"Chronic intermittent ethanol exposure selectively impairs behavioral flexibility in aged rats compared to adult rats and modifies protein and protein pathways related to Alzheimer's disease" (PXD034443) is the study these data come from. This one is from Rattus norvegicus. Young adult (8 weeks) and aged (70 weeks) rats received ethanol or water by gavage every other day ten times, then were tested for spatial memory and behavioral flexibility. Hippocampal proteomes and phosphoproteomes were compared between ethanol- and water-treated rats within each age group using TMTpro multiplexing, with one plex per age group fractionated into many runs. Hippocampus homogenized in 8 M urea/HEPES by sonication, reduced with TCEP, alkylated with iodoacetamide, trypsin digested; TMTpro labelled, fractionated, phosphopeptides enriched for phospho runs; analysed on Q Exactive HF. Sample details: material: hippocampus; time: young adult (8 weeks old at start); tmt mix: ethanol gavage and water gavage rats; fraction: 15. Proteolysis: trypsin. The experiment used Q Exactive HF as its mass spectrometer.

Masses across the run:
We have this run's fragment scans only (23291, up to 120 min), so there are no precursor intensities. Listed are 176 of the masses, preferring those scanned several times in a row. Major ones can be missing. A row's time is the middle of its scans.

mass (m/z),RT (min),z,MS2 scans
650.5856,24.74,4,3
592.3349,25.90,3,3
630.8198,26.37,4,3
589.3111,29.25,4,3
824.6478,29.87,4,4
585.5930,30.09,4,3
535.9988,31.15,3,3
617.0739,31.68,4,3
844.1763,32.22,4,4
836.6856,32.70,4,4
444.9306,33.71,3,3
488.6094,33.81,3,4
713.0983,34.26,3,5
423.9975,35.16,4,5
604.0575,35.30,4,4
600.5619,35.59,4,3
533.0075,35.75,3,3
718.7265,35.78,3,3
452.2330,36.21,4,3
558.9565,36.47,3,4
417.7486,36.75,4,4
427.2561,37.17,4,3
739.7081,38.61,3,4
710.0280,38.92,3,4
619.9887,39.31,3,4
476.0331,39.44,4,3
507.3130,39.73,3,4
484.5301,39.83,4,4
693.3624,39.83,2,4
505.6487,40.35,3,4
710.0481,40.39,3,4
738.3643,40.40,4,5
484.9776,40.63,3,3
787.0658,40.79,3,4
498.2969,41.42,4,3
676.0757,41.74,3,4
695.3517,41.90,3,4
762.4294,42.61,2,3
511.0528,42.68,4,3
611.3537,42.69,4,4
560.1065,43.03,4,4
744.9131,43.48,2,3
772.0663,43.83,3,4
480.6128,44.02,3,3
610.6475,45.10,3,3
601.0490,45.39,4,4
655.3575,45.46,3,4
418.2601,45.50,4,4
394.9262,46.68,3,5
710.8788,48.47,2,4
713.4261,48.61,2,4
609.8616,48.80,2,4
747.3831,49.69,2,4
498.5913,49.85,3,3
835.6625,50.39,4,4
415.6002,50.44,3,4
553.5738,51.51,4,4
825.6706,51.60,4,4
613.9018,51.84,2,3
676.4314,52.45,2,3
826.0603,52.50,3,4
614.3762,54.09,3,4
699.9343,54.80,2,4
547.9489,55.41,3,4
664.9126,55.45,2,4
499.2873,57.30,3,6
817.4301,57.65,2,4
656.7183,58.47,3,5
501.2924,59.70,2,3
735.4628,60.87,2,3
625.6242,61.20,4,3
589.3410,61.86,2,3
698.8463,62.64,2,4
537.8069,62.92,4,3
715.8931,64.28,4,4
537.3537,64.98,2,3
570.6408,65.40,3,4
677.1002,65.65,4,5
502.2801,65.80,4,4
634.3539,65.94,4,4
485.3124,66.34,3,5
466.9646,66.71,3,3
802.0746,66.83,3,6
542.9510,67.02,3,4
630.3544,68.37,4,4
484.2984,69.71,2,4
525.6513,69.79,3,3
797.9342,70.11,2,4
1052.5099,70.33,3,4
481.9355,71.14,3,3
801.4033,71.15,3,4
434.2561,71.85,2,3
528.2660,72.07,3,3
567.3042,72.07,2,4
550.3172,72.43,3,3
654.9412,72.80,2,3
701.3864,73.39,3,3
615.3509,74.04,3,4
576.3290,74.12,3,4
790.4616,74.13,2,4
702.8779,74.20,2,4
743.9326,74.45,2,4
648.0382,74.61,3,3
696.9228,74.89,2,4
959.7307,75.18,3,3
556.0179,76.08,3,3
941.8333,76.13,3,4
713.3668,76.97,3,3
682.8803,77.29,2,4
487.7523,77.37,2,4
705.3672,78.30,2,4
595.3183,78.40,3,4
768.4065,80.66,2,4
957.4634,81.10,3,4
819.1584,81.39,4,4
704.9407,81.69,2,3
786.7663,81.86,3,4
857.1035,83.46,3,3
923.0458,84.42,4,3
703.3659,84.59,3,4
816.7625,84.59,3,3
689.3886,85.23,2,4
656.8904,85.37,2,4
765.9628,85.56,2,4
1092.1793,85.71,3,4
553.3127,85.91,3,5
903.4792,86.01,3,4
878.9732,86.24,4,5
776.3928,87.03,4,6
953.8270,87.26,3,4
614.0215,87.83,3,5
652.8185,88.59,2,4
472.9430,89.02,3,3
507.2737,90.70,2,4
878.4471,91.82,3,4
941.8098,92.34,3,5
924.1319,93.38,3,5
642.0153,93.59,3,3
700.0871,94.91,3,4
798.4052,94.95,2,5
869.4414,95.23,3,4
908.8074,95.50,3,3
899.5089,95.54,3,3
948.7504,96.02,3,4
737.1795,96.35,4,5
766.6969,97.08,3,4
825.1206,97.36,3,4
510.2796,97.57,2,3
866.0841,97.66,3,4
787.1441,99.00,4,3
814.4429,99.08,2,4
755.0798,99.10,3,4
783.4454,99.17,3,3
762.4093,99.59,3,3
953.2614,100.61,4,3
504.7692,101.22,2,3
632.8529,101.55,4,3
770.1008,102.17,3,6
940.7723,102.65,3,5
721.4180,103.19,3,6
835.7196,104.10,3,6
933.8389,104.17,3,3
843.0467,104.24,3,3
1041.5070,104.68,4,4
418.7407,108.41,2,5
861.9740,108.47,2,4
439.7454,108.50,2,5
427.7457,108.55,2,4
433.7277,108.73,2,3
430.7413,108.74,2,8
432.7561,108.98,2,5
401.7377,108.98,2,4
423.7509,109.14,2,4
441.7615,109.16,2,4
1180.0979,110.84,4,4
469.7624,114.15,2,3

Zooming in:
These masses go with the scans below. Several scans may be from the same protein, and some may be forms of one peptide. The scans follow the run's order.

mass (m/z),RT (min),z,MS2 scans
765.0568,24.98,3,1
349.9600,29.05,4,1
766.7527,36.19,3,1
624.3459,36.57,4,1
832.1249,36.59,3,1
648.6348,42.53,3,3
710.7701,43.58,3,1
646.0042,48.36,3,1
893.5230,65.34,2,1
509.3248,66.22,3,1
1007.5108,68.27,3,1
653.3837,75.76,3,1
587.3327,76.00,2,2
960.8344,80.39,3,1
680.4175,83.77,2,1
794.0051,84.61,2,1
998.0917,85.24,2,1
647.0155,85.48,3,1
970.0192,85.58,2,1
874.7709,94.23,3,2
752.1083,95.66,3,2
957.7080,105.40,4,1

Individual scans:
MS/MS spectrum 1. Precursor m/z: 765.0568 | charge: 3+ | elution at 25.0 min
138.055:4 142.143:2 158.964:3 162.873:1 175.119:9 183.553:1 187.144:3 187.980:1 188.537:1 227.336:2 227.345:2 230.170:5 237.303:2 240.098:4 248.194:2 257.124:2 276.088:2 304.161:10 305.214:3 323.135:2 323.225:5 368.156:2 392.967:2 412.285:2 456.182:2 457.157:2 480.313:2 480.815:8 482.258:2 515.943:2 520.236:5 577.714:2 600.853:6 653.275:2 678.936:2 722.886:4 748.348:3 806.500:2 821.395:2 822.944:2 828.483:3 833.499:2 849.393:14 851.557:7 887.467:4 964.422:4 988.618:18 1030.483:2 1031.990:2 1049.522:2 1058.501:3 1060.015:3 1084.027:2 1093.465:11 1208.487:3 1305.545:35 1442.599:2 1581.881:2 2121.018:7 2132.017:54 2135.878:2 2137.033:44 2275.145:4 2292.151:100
Top candidate: [TMTpro]-NK[TMTpro]HPDEDTVESEER [near certain]
Peaks accounted for: 175.119 [y(1)], 304.161 [y(2)], 520.236 [y(4)], 748.348 [y(6)], 849.393 [y(7)], 964.422 [y(8)], 1093.465 [y(9)], 1208.487 [y(10)], 1305.545 [y(11)], 653.275 [y(11) 2+], 1442.599 [y(12)], 851.557 [b(2)], 988.618 [b(3)], 600.853 [b(5) 2+], 722.886 [b(7) 2+], 822.944 [b(9) 2+], 887.467 [b(10) 2+], 1060.015 [b(13) 2+], 457.157 [internal PDED], 305.214 [tag ion]

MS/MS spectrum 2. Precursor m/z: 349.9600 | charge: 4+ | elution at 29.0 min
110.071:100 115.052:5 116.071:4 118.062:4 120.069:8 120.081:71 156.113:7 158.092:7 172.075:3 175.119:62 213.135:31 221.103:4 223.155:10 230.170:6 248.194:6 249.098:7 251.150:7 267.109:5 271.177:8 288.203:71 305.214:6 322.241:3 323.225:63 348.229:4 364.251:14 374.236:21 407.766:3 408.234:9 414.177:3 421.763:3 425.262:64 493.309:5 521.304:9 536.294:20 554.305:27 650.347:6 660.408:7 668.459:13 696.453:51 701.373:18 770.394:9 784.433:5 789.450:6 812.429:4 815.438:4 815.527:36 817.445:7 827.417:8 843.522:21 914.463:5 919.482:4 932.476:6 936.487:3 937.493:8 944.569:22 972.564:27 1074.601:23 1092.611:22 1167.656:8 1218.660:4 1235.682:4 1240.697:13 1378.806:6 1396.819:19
Top candidate: no peptide assigned

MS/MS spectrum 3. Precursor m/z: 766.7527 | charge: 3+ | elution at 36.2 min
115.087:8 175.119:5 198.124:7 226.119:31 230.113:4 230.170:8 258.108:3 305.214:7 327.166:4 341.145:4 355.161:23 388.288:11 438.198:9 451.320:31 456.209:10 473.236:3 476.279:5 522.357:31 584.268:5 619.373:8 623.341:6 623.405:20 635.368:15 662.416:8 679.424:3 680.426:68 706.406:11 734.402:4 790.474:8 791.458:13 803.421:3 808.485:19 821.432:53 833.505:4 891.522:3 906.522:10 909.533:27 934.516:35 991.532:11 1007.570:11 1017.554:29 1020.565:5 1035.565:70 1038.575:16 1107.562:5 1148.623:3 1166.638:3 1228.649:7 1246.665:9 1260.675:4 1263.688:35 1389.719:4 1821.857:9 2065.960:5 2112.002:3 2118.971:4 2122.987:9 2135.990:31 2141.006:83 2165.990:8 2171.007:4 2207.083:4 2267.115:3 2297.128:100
Top candidate: SDK[TMTpro]ADLTPQETQGTAK[TMTpro] [near certain]
Peaks accounted for: 451.320 [y(1)], 522.357 [y(2)], 623.405 [y(3)], 680.426 [y(4)], 808.485 [y(5)], 909.533 [y(6)], 1038.575 [y(7)], 1166.638 [y(8)], 1263.688 [y(9)], 635.368 [b(3)], 706.406 [b(4)], 821.432 [b(5)], 934.516 [b(6)], 1035.565 [b(7)], 1260.675 [b(9)], 1389.719 [b(10)], 662.416 [y(4)-H2O], 790.474 [y(5)-H2O], 791.458 [y(5)-NH3], 891.522 [y(6)-H2O], 1020.565 [y(7)-H2O], 1148.623 [y(8)-H2O], 1246.665 [y(9)-NH3], 623.341 [y(9)-H2O 2+], 803.421 [b(5)-H2O], 1017.554 [b(7)-H2O], 906.522 [a(6)], 1007.570 [a(7)], 198.124 [internal PQ-CO], 226.119 [internal PQ], 230.113 [internal TQ], 258.108 [internal QE], 327.166 [internal TPQ], 355.161 [internal PQE], 456.209 [internal TPQE], 584.268 [internal PQETQ], 619.373 [internal DK[TMTpro]A], 734.402 [internal DK[TMTpro]AD], 305.214 [tag ion]

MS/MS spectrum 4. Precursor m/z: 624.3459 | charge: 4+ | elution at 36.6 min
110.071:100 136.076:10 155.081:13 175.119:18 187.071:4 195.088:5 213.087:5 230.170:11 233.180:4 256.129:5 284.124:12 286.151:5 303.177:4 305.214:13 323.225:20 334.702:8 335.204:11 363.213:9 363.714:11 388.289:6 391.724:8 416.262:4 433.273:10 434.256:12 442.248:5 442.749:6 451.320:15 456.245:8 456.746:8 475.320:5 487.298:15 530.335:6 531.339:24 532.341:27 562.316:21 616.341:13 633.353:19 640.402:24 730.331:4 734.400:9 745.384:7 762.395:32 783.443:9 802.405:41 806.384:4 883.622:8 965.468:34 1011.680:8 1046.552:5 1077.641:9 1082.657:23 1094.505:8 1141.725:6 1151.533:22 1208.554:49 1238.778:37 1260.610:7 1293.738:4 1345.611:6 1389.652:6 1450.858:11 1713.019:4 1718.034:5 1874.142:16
Top candidate: [TMTpro]-QEAEPGEPDPEQK[TMTpro]K[TMTpro] [very likely]
Peaks accounted for: 451.320 [y(1)], 883.622 [y(2)], 1011.680 [y(3)], 433.273 [b(1)], 562.316 [b(2)], 633.353 [b(3)], 762.395 [b(4)], 734.400 [a(4)], 305.214 [tag ion]

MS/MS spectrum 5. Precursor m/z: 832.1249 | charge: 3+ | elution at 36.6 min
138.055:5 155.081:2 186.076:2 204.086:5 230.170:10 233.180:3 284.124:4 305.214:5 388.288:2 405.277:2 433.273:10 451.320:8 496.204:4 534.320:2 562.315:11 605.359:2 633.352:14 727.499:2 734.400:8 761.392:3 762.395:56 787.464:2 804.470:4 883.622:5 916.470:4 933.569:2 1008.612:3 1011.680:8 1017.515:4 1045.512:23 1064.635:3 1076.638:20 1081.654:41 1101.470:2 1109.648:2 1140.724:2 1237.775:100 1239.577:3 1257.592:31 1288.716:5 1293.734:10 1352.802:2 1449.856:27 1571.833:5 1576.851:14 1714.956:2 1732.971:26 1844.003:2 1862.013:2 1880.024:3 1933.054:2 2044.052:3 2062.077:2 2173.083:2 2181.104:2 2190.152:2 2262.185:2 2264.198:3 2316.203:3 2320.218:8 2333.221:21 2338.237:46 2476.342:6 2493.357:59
The same neutral mass as scan 4, in a different charge state and at about the same time. Recurring here: scan 4's b(1), b(2), b(3), b(4), y(1), y(2) and y(3).
Top candidate: [TMTpro]-QEAEPGEPDPEQK[TMTpro]K[TMTpro] [near certain]
Peaks accounted for: 451.320 [y(1)], 883.622 [y(2)], 1011.680 [y(3)], 1140.724 [y(4)], 1237.775 [y(5)], 1352.802 [y(6)], 1449.856 [y(7)], 1732.971 [y(10)], 1862.013 [y(11)], 1933.054 [y(12)], 2062.077 [y(13)], 433.273 [b(1)], 562.315 [b(2)], 633.352 [b(3)], 762.395 [b(4)], 916.470 [b(6)], 1045.512 [b(7)], 1257.592 [b(9)], 2044.052 [b(13)], 1714.956 [y(10)-H2O], 1844.003 [y(11)-H2O], 1239.577 [b(9)-H2O], 405.277 [a(1)], 534.320 [a(2)], 605.359 [a(3)], 734.400 [a(4)], 1017.515 [a(7)], 155.081 [internal PG], 284.124 [internal EPG], 496.204 [internal PGEPD], 787.464 [internal PEQK[TMTpro]], 305.214 [tag ion]

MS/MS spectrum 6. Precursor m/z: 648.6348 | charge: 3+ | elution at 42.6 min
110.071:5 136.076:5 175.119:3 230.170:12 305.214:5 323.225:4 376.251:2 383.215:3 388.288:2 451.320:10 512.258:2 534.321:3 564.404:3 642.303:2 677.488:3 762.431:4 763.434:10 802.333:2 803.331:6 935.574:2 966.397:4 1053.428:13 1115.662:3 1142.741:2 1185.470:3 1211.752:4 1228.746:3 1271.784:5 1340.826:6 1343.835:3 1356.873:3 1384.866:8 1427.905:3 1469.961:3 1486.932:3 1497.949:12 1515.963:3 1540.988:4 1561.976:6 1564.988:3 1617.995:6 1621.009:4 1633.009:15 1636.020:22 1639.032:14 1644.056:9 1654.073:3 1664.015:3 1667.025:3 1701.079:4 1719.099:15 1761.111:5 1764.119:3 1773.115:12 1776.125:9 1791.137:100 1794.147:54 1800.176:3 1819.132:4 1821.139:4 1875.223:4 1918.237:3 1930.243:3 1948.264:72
Top candidate: [TMTpro]-ASADLMSYC[Carbamidomethyl]EEHAR [very likely]
Peaks accounted for: 175.119 [y(1)], 383.215 [y(3)], 512.258 [y(4)], 376.251 [b(1)], 534.321 [b(3)], 762.431 [b(5)], 110.071 [immonium H], 136.076 [immonium Y], 305.214 [tag ion]

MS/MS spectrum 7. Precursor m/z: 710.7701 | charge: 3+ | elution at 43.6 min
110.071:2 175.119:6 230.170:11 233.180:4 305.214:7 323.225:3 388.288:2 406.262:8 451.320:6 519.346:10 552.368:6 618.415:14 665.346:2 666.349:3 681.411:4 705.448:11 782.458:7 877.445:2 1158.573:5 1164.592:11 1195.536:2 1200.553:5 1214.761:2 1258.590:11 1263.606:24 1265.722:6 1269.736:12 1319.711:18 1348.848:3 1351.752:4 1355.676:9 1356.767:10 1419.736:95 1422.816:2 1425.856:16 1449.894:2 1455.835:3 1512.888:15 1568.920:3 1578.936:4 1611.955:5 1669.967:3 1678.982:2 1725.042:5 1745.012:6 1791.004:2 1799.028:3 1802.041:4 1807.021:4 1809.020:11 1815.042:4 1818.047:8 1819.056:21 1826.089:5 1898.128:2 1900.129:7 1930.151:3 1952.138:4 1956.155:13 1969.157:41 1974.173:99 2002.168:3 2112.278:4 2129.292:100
Top candidate: [TMTpro]-TLVSPNK[TMTpro]TETK[TMTpro] [near certain]
Peaks accounted for: 451.320 [y(1)], 552.368 [y(2)], 681.411 [y(3)], 782.458 [y(4)], 1214.761 [y(5)], 1425.856 [y(7)], 1512.888 [y(8)], 1611.955 [y(9)], 1725.042 [y(10)], 406.262 [b(1)], 519.346 [b(2)], 618.415 [b(3)], 705.448 [b(4)], 1348.848 [b(7)], 1449.894 [b(8)], 1578.936 [b(9)], 305.214 [tag ion]

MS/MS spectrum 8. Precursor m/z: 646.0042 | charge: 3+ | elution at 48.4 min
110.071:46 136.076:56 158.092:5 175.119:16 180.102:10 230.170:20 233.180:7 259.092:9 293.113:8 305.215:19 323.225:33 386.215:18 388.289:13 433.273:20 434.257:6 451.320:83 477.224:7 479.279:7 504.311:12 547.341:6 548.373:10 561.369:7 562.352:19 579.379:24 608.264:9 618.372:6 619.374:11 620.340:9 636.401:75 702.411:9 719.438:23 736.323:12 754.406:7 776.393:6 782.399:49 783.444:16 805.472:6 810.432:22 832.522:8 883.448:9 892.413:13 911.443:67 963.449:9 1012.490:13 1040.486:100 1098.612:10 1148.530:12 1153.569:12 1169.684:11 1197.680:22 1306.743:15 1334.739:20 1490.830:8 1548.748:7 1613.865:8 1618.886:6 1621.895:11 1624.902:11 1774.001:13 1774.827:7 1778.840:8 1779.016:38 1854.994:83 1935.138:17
Top candidate: [TMTpro]-QADYEELM[Oxidation]GQK[TMTpro] [near certain]
Peaks accounted for: 451.320 [y(1)], 579.379 [y(2)], 636.401 [y(3)], 433.273 [b(1)], 504.311 [b(2)], 782.399 [b(4)], 911.443 [b(5)], 1040.486 [b(6)], 1153.569 [b(7)], 561.369 [y(2)-H2O], 562.352 [y(2)-NH3], 619.374 [y(3)-NH3], 719.438 [y(4)-CH4SO], 832.522 [y(5)-CH4SO], 754.406 [a(4)], 883.448 [a(5)], 1012.490 [a(6)], 259.092 [internal EE], 293.113 [internal YE], 136.076 [immonium Y], 305.215 [tag ion]

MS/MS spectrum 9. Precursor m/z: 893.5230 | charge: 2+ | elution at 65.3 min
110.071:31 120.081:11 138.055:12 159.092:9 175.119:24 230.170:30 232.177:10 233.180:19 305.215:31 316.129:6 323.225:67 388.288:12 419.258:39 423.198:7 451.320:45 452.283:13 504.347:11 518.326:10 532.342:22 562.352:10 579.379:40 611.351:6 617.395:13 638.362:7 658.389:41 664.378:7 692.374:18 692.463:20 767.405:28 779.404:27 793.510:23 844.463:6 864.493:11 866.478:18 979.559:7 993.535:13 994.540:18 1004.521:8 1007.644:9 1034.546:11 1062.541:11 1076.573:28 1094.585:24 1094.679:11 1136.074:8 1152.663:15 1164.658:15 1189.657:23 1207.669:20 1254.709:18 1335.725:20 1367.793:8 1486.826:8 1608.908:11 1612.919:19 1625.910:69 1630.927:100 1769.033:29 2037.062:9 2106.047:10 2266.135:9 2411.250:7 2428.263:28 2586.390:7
Top candidate: [TMTpro]-NIC[Carbamidomethyl]SLTTIQK[TMTpro] [near certain]
Peaks accounted for: 451.320 [y(1)], 579.379 [y(2)], 692.463 [y(3)], 793.510 [y(4)], 1007.644 [y(6)], 1094.679 [y(7)], 1254.709 [y(8)], 1367.793 [y(9)], 419.258 [b(1)], 532.342 [b(2)], 692.374 [b(3)], 779.404 [b(4)], 993.535 [b(6)], 1094.585 [b(7)], 1207.669 [b(8)], 1335.725 [b(9)], 562.352 [y(2)-NH3], 1076.573 [b(7)-H2O], 1189.657 [b(8)-H2O], 504.347 [a(2)], 664.378 [a(3)], 305.215 [tag ion]

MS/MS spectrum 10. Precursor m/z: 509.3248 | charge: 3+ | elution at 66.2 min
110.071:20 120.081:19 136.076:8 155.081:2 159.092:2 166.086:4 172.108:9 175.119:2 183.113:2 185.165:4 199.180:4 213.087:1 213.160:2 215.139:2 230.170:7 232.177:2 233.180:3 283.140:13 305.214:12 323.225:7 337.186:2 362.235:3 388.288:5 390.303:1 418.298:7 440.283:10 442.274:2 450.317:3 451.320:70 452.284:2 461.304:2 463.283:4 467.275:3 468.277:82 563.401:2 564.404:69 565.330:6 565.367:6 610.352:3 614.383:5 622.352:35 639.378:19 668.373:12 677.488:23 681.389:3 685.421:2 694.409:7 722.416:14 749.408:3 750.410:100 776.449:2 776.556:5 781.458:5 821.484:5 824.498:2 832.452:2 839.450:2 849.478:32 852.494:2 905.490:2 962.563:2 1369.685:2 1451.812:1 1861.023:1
Top candidate: [TMTpro]-YPGQVILK[TMTpro] [near certain]
Peaks accounted for: 451.320 [y(1)], 564.404 [y(2)], 677.488 [y(3)], 776.556 [y(4)], 468.277 [b(1)], 565.330 [b(2)], 622.352 [b(3)], 750.410 [b(4)], 849.478 [b(5)], 962.563 [b(6)], 832.452 [b(5)-NH3], 440.283 [a(1)], 722.416 [a(4)], 821.484 [a(5)], 155.081 [internal PG], 185.165 [internal VI-CO], 213.160 [internal VI], 283.140 [internal PGQ], 136.076 [immonium Y], 305.214 [tag ion]

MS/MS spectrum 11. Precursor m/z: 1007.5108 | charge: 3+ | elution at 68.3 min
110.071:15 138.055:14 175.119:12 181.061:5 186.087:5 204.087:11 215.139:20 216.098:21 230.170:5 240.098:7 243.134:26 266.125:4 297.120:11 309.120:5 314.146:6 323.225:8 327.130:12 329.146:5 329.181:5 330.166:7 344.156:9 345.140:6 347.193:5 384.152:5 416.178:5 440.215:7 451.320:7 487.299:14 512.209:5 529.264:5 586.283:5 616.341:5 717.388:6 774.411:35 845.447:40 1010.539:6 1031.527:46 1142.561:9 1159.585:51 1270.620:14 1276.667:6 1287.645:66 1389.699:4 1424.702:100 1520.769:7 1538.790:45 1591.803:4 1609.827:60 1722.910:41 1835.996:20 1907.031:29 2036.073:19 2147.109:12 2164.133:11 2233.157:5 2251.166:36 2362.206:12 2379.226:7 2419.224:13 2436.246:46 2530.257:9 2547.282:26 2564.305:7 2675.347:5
Top candidate: LESQQGQSQEALLALHQQWAGTEAQLR [near certain]
Peaks accounted for: 175.119 [y(1)], 487.299 [y(4)], 616.341 [y(5)], 717.388 [y(6)], 774.411 [y(7)], 845.447 [y(8)], 1031.527 [y(9)], 1159.585 [y(10)], 1287.645 [y(11)], 1424.702 [y(12)], 1389.699 [y(25) 2+], 243.134 [b(2)], 330.166 [b(3)], 586.283 [b(5)], 1142.561 [y(10)-NH3], 1270.620 [y(11)-NH3], 1520.769 [y(13)-NH3], 1591.803 [y(14)-NH3], 440.215 [b(4)-H2O], 215.139 [a(2)], 186.087 [internal QG], 216.098 [internal SQ], 266.125 [internal HQ], 314.146 [internal QQG], 327.130 [internal ESQ-H2O], 329.146 [internal QEA], 344.156 [internal SQQ], 345.140 [internal ESQ], 416.178 [internal SQEA], 110.071 [immonium H]

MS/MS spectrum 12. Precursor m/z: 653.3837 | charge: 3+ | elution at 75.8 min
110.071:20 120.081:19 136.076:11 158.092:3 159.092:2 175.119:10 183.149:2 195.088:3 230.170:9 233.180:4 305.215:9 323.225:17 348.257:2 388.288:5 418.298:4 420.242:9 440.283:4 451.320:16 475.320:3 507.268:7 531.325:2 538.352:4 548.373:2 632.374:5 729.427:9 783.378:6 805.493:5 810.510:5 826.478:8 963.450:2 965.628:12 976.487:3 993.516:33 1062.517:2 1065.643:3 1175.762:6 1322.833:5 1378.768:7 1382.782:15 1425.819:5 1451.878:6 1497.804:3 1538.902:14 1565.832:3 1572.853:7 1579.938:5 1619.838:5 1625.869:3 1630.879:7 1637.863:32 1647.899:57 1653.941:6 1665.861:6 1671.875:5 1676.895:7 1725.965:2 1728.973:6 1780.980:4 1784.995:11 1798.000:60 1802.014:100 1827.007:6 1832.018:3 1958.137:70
Top candidate: [TMTpro]-DLK[TMTpro]PLFEQFGR [very likely] / [TMTpro]-DLK[TMTpro]PIFEQFGR [long shot]
I/L variants: identical fragment masses.
Fragments explained for the first candidate: 175.119 [y(1)], 507.268 [y(4)], 783.378 [y(6)], 993.516 [y(8)], 1425.819 [y(9)], 1538.902 [y(10)], 420.242 [b(1)], 965.628 [b(3)], 1175.762 [b(5)], 1322.833 [b(6)], 1451.878 [b(7)], 1579.938 [b(8)], 158.092 [y(1)-NH3], 976.487 [y(8)-NH3], 1958.137 [p], 120.081 [immonium F], 305.215 [tag ion]

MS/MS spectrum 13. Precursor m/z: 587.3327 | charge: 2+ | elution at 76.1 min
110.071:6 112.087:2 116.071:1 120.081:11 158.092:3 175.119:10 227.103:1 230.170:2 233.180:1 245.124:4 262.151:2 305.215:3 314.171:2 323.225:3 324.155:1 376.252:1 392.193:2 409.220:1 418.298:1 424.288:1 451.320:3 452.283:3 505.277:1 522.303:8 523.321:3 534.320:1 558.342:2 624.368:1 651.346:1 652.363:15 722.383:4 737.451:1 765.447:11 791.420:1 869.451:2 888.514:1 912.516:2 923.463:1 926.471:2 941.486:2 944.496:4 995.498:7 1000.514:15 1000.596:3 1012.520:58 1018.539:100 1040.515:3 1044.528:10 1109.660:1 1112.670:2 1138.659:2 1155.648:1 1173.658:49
Top candidate: [TMTpro]-FAELFSR [near certain]
Peaks accounted for: 175.119 [y(1)], 262.151 [y(2)], 409.220 [y(3)], 522.303 [y(4)], 651.346 [y(5)], 722.383 [y(6)], 452.283 [b(1)], 523.321 [b(2)], 652.363 [b(3)], 765.447 [b(4)], 912.516 [b(5)], 158.092 [y(1)-NH3], 245.124 [y(2)-NH3], 392.193 [y(3)-NH3], 505.277 [y(4)-NH3], 424.288 [a(1)], 624.368 [a(3)], 737.451 [a(4)], 1173.658 [p], 314.171 [internal AEL], 112.087 [immonium R-NH3], 120.081 [immonium F], 305.215 [tag ion]

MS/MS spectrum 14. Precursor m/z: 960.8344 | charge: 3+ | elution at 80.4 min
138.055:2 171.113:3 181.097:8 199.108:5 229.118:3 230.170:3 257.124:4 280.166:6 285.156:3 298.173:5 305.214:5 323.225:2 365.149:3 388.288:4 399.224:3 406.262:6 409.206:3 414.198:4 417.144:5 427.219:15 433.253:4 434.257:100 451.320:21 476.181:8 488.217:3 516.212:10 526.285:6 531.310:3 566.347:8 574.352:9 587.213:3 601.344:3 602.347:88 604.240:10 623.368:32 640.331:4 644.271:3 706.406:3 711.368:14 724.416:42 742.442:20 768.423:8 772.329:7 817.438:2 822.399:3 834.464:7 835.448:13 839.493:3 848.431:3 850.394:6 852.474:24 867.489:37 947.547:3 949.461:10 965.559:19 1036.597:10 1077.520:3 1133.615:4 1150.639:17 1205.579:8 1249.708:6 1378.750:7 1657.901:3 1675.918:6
Top candidate: [TMTpro]-EPAPC[Trioxidation]VQQPTVEVNALQTGDK[TMTpro] [very likely]
Peaks accounted for: 451.320 [y(1)], 566.347 [y(2)], 623.368 [y(3)], 724.416 [y(4)], 852.474 [y(5)], 965.559 [y(6)], 1036.597 [y(7)], 1150.639 [y(8)], 1249.708 [y(9)], 1378.750 [y(10)], 1675.918 [y(13)], 434.257 [b(1)], 531.310 [b(2)], 602.347 [b(3)], 850.394 [b(5)], 949.461 [b(6)], 1077.520 [b(7)], 1205.579 [b(8)], 706.406 [y(4)-H2O], 834.464 [y(5)-H2O], 835.448 [y(5)-NH3], 947.547 [y(6)-H2O], 1133.615 [y(8)-NH3], 1657.901 [y(13)-H2O], 406.262 [a(1)], 574.352 [a(3)], 822.399 [a(5)], 171.113 [internal PT-CO], 181.097 [internal PT-H2O], 199.108 [internal PT], 229.118 [internal VE], 257.124 [internal QQ], 285.156 [internal VNA], 414.198 [internal EVNA], 417.144 [internal PAPC[Trioxidation]], 427.219 [internal PTVE], 476.181 [internal PC[Trioxidation]VQ], 516.212 [internal PAPC[Trioxidation]V], 526.285 [internal PTVEV], 604.240 [internal PC[Trioxidation]VQQ], 640.331 [internal PTVEVN], 644.271 [internal PAPC[Trioxidation]VQ], 305.214 [tag ion]

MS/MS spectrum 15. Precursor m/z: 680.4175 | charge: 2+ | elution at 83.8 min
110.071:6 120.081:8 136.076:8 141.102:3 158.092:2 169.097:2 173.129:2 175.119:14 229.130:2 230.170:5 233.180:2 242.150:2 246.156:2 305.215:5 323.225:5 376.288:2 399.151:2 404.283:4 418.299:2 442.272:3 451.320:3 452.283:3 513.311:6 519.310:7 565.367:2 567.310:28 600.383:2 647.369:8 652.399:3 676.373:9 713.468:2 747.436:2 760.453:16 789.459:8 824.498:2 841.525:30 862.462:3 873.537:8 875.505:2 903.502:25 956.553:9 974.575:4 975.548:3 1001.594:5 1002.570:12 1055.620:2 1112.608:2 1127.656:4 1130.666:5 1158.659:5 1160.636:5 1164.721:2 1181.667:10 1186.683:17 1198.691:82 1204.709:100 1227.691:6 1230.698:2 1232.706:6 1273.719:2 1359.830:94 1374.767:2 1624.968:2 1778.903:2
Top candidate: [TMTpro]-VDQLLQLAR [near certain]
Peaks accounted for: 175.119 [y(1)], 246.156 [y(2)], 600.383 [y(5)], 713.468 [y(6)], 841.525 [y(7)], 956.553 [y(8)], 404.283 [b(1)], 519.310 [b(2)], 647.369 [b(3)], 760.453 [b(4)], 873.537 [b(5)], 1001.594 [b(6)], 158.092 [y(1)-NH3], 229.130 [y(2)-NH3], 824.498 [y(7)-NH3], 376.288 [a(1)], 1359.830 [p], 305.215 [tag ion]

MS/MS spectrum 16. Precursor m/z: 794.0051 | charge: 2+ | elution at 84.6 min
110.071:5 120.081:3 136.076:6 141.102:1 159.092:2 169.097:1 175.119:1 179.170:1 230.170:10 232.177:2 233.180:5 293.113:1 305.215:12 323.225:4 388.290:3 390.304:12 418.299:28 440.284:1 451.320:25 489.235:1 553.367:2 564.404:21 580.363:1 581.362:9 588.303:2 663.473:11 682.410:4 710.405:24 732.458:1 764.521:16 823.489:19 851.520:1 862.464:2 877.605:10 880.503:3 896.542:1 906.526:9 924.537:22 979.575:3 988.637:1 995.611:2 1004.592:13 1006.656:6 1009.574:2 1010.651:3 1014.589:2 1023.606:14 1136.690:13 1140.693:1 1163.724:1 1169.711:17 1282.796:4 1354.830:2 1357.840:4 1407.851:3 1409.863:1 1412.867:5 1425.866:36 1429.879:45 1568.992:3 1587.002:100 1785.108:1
Top candidate: [TMTpro]-IYELTVLK[TMTpro] [near certain]
Peaks accounted for: 451.320 [y(1)], 564.404 [y(2)], 663.473 [y(3)], 764.521 [y(4)], 877.605 [y(5)], 1006.656 [y(6)], 1169.711 [y(7)], 418.299 [b(1)], 581.362 [b(2)], 710.405 [b(3)], 823.489 [b(4)], 924.537 [b(5)], 1023.606 [b(6)], 1136.690 [b(7)], 988.637 [y(6)-H2O], 906.526 [b(5)-H2O], 390.304 [a(1)], 553.367 [a(2)], 682.410 [a(3)], 896.542 [a(5)], 995.611 [a(6)], 1587.002 [p], 293.113 [internal YE], 136.076 [immonium Y], 305.215 [tag ion]

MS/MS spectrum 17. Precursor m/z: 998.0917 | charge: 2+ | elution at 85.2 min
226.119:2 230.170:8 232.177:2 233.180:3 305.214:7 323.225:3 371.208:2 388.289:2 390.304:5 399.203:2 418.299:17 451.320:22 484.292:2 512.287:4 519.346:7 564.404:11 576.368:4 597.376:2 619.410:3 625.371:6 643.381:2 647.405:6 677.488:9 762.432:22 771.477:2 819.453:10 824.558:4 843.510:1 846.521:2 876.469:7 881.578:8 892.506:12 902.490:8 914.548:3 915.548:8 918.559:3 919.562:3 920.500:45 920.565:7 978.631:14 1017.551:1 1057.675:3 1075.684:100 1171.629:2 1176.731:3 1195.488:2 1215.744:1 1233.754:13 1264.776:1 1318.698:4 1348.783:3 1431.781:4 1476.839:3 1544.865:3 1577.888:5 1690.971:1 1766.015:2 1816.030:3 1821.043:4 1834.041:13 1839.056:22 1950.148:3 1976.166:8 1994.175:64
Top candidate: [TMTpro]-LTGADGTPPGFLLK[TMTpro] [near certain]
Peaks accounted for: 451.320 [y(1)], 564.404 [y(2)], 677.488 [y(3)], 824.558 [y(4)], 881.578 [y(5)], 978.631 [y(6)], 1075.684 [y(7)], 1176.731 [y(8)], 1233.754 [y(9)], 1348.783 [y(10)], 1476.839 [y(12)], 1577.888 [y(13)], 418.299 [b(1)], 519.346 [b(2)], 576.368 [b(3)], 647.405 [b(4)], 762.432 [b(5)], 819.453 [b(6)], 920.500 [b(7)], 1017.551 [b(8)], 1171.629 [b(10)], 1318.698 [b(11)], 1431.781 [b(12)], 1544.865 [b(13)], 1215.744 [y(9)-H2O], 902.490 [b(7)-H2O], 390.304 [a(1)], 619.410 [a(4)], 892.506 [a(7)], 399.203 [internal PPGF], 512.287 [internal PPGFL], 625.371 [internal PPGFLL], 305.214 [tag ion]

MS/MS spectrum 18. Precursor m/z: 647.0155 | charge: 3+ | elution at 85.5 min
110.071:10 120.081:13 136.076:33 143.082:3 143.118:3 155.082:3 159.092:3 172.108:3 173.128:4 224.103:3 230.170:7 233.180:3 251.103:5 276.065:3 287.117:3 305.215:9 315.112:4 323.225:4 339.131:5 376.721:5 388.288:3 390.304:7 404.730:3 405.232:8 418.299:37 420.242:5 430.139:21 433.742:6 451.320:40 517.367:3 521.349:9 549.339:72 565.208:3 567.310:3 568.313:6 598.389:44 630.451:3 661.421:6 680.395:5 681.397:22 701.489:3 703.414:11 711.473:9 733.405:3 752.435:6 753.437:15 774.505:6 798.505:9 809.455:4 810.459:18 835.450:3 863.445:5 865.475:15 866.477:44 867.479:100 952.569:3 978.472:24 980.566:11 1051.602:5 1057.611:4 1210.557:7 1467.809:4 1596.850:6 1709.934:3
Top candidate: [TMTpro]-LMPGC[Carbamidomethyl]DYSLFK[TMTpro] [near certain]
Peaks accounted for: 451.320 [y(1)], 598.389 [y(2)], 711.473 [y(3)], 798.505 [y(4)], 418.299 [b(1)], 549.339 [b(2)], 703.414 [b(4)], 863.445 [b(5)], 978.472 [b(6)], 1210.557 [b(8)-H2O], 390.304 [a(1)], 521.349 [a(2)], 835.450 [a(5)], 155.082 [internal PG], 251.103 [internal YS], 276.065 [internal C[Carbamidomethyl]D], 315.112 [internal PGC[Carbamidomethyl]], 430.139 [internal PGC[Carbamidomethyl]D], 120.081 [immonium F], 136.076 [immonium Y], 305.215 [tag ion]

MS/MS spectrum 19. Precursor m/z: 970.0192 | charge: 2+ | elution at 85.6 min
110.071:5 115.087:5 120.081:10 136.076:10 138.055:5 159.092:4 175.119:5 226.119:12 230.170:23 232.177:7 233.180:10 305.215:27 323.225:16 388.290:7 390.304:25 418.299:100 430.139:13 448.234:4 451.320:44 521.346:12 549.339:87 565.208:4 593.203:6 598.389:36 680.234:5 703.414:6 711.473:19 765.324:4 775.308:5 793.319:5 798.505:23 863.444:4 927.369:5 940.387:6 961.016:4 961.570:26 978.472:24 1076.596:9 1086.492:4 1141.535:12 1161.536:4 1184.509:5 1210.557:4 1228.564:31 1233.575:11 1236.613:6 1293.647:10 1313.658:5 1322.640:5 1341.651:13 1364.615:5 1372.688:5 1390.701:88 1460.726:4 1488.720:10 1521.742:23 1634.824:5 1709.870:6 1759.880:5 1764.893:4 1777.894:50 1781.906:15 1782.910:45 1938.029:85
The same neutral mass as scan 18, at another charge and at about the same time. The peaks in common include that scan's b(2), b(4), b(5), b(6), y(1), y(2), y(3) and y(4).
Top candidate: [TMTpro]-LMPGC[Carbamidomethyl]DYSLFK[TMTpro] [near certain]
Peaks accounted for: 451.320 [y(1)], 598.389 [y(2)], 711.473 [y(3)], 798.505 [y(4)], 961.570 [y(5)], 1076.596 [y(6)], 1293.647 [y(8)], 1390.701 [y(9)], 1521.742 [y(10)], 418.299 [b(1)], 549.339 [b(2)], 703.414 [b(4)], 863.444 [b(5)], 978.472 [b(6)], 1141.535 [b(7)], 1228.564 [b(8)], 1341.651 [b(9)], 1488.720 [b(10)], 1372.688 [y(9)-H2O], 1210.557 [b(8)-H2O], 390.304 [a(1)], 521.346 [a(2)], 1313.658 [a(9)], 1460.726 [a(10)], 961.016 [p-H2O 2+], 430.139 [internal PGC[Carbamidomethyl]D], 593.203 [internal PGC[Carbamidomethyl]DY], 680.234 [internal PGC[Carbamidomethyl]DYS], 120.081 [immonium F], 136.076 [immonium Y], 305.215 [tag ion]

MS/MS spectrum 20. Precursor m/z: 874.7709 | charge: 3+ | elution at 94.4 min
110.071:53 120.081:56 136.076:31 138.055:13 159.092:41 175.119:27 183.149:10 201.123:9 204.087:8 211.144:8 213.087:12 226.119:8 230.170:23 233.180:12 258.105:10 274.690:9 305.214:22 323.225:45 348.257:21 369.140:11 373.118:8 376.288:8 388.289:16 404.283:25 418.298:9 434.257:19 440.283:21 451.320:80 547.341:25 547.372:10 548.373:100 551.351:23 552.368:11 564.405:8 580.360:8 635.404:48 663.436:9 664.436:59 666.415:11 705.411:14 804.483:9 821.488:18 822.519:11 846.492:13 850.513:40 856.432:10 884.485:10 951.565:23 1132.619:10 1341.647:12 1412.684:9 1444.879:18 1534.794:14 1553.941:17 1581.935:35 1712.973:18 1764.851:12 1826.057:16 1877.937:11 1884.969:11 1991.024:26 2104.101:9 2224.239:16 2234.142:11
Top candidate: [TMTpro]-VFIWTC[Carbamidomethyl]DDASGNMWSPK[TMTpro] [near certain]
Peaks accounted for: 451.320 [y(1)], 548.373 [y(2)], 274.690 [y(2) 2+], 635.404 [y(3)], 821.488 [y(4)], 404.283 [b(1)], 551.351 [b(2)], 664.436 [b(3)], 850.513 [b(4)], 951.565 [b(5)], 1341.647 [b(8)], 1412.684 [b(9)], 376.288 [a(1)], 822.519 [a(4)], 120.081 [immonium F], 159.092 [immonium W], 305.214 [tag ion]

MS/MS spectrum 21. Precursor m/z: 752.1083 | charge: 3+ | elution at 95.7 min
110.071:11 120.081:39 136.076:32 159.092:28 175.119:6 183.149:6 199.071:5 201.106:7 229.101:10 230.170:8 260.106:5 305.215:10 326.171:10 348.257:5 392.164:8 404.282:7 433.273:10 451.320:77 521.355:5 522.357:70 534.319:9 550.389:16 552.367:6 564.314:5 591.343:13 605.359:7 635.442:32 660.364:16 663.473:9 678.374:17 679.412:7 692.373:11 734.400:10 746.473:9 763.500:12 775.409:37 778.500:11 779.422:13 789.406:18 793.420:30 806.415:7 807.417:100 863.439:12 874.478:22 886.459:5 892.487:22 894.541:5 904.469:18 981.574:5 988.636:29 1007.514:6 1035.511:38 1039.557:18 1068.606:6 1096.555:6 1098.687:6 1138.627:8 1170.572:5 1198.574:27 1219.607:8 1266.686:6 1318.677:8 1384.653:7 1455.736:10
Top candidate: [TMTpro]-AGMGATVFVQPLDLVK[TMTpro] [near certain]
Peaks accounted for: 451.320 [y(1)], 550.389 [y(2)], 663.473 [y(3)], 778.500 [y(4)], 988.636 [y(6)], 433.273 [b(2)], 564.314 [b(3)], 692.373 [b(5)], 793.420 [b(6)], 892.487 [b(7)], 1039.557 [b(8)], 1138.627 [b(9)], 1266.686 [b(10)], 1098.687 [y(7)-H2O], 775.409 [b(6)-H2O], 874.478 [b(7)-H2O], 348.257 [a(1)], 260.106 [internal MGA], 326.171 [internal PLD], 120.081 [immonium F], 305.215 [tag ion]

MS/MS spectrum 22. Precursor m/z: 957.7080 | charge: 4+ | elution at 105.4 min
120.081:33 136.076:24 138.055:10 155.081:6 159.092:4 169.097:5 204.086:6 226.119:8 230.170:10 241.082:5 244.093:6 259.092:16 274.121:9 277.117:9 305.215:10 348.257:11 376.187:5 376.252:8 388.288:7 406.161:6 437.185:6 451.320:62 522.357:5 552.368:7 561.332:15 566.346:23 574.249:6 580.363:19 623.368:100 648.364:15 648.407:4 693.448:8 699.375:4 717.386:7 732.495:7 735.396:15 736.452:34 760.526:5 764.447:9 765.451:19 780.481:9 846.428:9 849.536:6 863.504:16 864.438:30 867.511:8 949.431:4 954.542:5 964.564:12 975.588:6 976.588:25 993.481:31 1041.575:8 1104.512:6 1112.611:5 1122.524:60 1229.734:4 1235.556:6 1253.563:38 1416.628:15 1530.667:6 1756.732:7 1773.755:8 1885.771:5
Top candidate: [TMTpro]-AGQSSEEEMYNNEEAGPAFEEFLDLLGDK[TMTpro] [near certain]
Peaks accounted for: 451.320 [y(1)], 566.346 [y(2)], 623.368 [y(3)], 736.452 [y(4)], 849.536 [y(5)], 964.564 [y(6)], 376.252 [b(1)], 561.332 [b(3)], 648.364 [b(4)], 735.396 [b(5)], 864.438 [b(6)], 993.481 [b(7)], 1122.524 [b(8)], 1253.563 [b(9)], 1416.628 [b(10)], 1530.667 [b(11)], 1773.755 [b(13)], 717.386 [b(5)-H2O], 846.428 [b(6)-H2O], 1104.512 [b(8)-H2O], 1235.556 [b(9)-H2O], 1756.732 [b(13)-NH3], 1885.771 [b(14)-NH3], 348.257 [a(1)], 155.081 [internal GP], 169.097 [internal PA], 226.119 [internal AGP], 241.082 [internal EE-H2O], 244.093 [internal NE], 259.092 [internal EE], 277.117 [internal FE], 376.187 [internal FLD], 406.161 [internal FEE], 574.249 [internal PAFEE], 120.081 [immonium F], 136.076 [immonium Y], 305.215 [tag ion]

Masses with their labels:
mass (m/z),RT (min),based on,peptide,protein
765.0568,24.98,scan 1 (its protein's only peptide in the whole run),[TMTpro]-NK[TMTpro]HPDEDTVESEER,Ppp4r2 (rests on one peptide)
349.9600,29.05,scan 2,unassigned,-
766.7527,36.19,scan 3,SDK[TMTpro]ADLTPQETQGTAK[TMTpro],Bcas1
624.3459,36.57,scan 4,[TMTpro]-QEAEPGEPDPEQK[TMTpro]K[TMTpro],Mprip
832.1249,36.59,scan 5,[TMTpro]-QEAEPGEPDPEQK[TMTpro]K[TMTpro],Mprip
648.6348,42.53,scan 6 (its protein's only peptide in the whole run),[TMTpro]-ASADLMSYC[Carbamidomethyl]EEHAR,Gng12 (rests on one peptide)
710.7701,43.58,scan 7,[TMTpro]-TLVSPNK[TMTpro]TETK[TMTpro],Bcas1
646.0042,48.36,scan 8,[TMTpro]-QADYEELM[Oxidation]GQK[TMTpro],Gripap1
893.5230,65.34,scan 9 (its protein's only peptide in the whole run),[TMTpro]-NIC[Carbamidomethyl]SLTTIQK[TMTpro],Wipi2 (rests on one peptide)
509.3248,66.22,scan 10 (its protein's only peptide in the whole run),[TMTpro]-YPGQVILK[TMTpro],Jmy (rests on one peptide)
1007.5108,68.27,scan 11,LESQQGQSQEALLALHQQWAGTEAQLR,Mprip
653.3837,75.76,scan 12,[TMTpro]-DLK[TMTpro]PLFEQFGR,Celf5
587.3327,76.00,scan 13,[TMTpro]-FAELFSR,Sipa1l3
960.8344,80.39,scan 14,[TMTpro]-EPAPC[Trioxidation]VQQPTVEVNALQTGDK[TMTpro],Bcas1
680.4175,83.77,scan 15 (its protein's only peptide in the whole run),[TMTpro]-VDQLLQLAR,Abcb10 (rests on one peptide)
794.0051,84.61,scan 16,[TMTpro]-IYELTVLK[TMTpro],Celf5
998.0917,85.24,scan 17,[TMTpro]-LTGADGTPPGFLLK[TMTpro],Slc25a11
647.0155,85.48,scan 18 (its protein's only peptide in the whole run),[TMTpro]-LMPGC[Carbamidomethyl]DYSLFK[TMTpro],Eif4e (rests on one peptide)
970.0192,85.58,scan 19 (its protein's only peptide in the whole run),[TMTpro]-LMPGC[Carbamidomethyl]DYSLFK[TMTpro],Eif4e (rests on one peptide)
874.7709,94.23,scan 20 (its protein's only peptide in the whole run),[TMTpro]-VFIWTC[Carbamidomethyl]DDASGNMWSPK[TMTpro],Sec13 (rests on one peptide)
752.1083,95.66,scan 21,[TMTpro]-AGMGATVFVQPLDLVK[TMTpro],Slc25a11
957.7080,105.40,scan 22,[TMTpro]-AGQSSEEEMYNNEEAGPAFEEFLDLLGDK[TMTpro],Sipa1l3

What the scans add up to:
- Scans 3, 7 and 14: 3 peptides of Breast carcinoma-amplified sequence 1 homolog (Bcas1, Q3ZB98). These scans cover residues 293-303, 323-338 and 526-546 of its 589 residues.
- Scans 4, 5 and 11: 2 peptides of Myosin phosphatase Rho interacting protein (Mprip, A0A0G2JUR5). These scans cover residues 636-649 and 1403-1429 of its 2428 residues.
- Scans 12 and 16: 2 peptides of CUGBP, Elav-like family member 5 (Celf5, D4A8V0). These scans cover residues 22-40 of its 446 residues.
- Scans 13 and 22: 2 peptides of Signal-induced proliferation-associated 1 like 3 (Sipa1l3, F1LYG2). These scans cover residues 626-654 and 1765-1771 of its 1776 residues.
- Scans 17 and 21: 2 peptides of Mitochondrial 2-oxoglutarate/malate carrier protein (Slc25a11, A6HG73). These scans cover residues 31-46 and 109-122 of its 314 residues.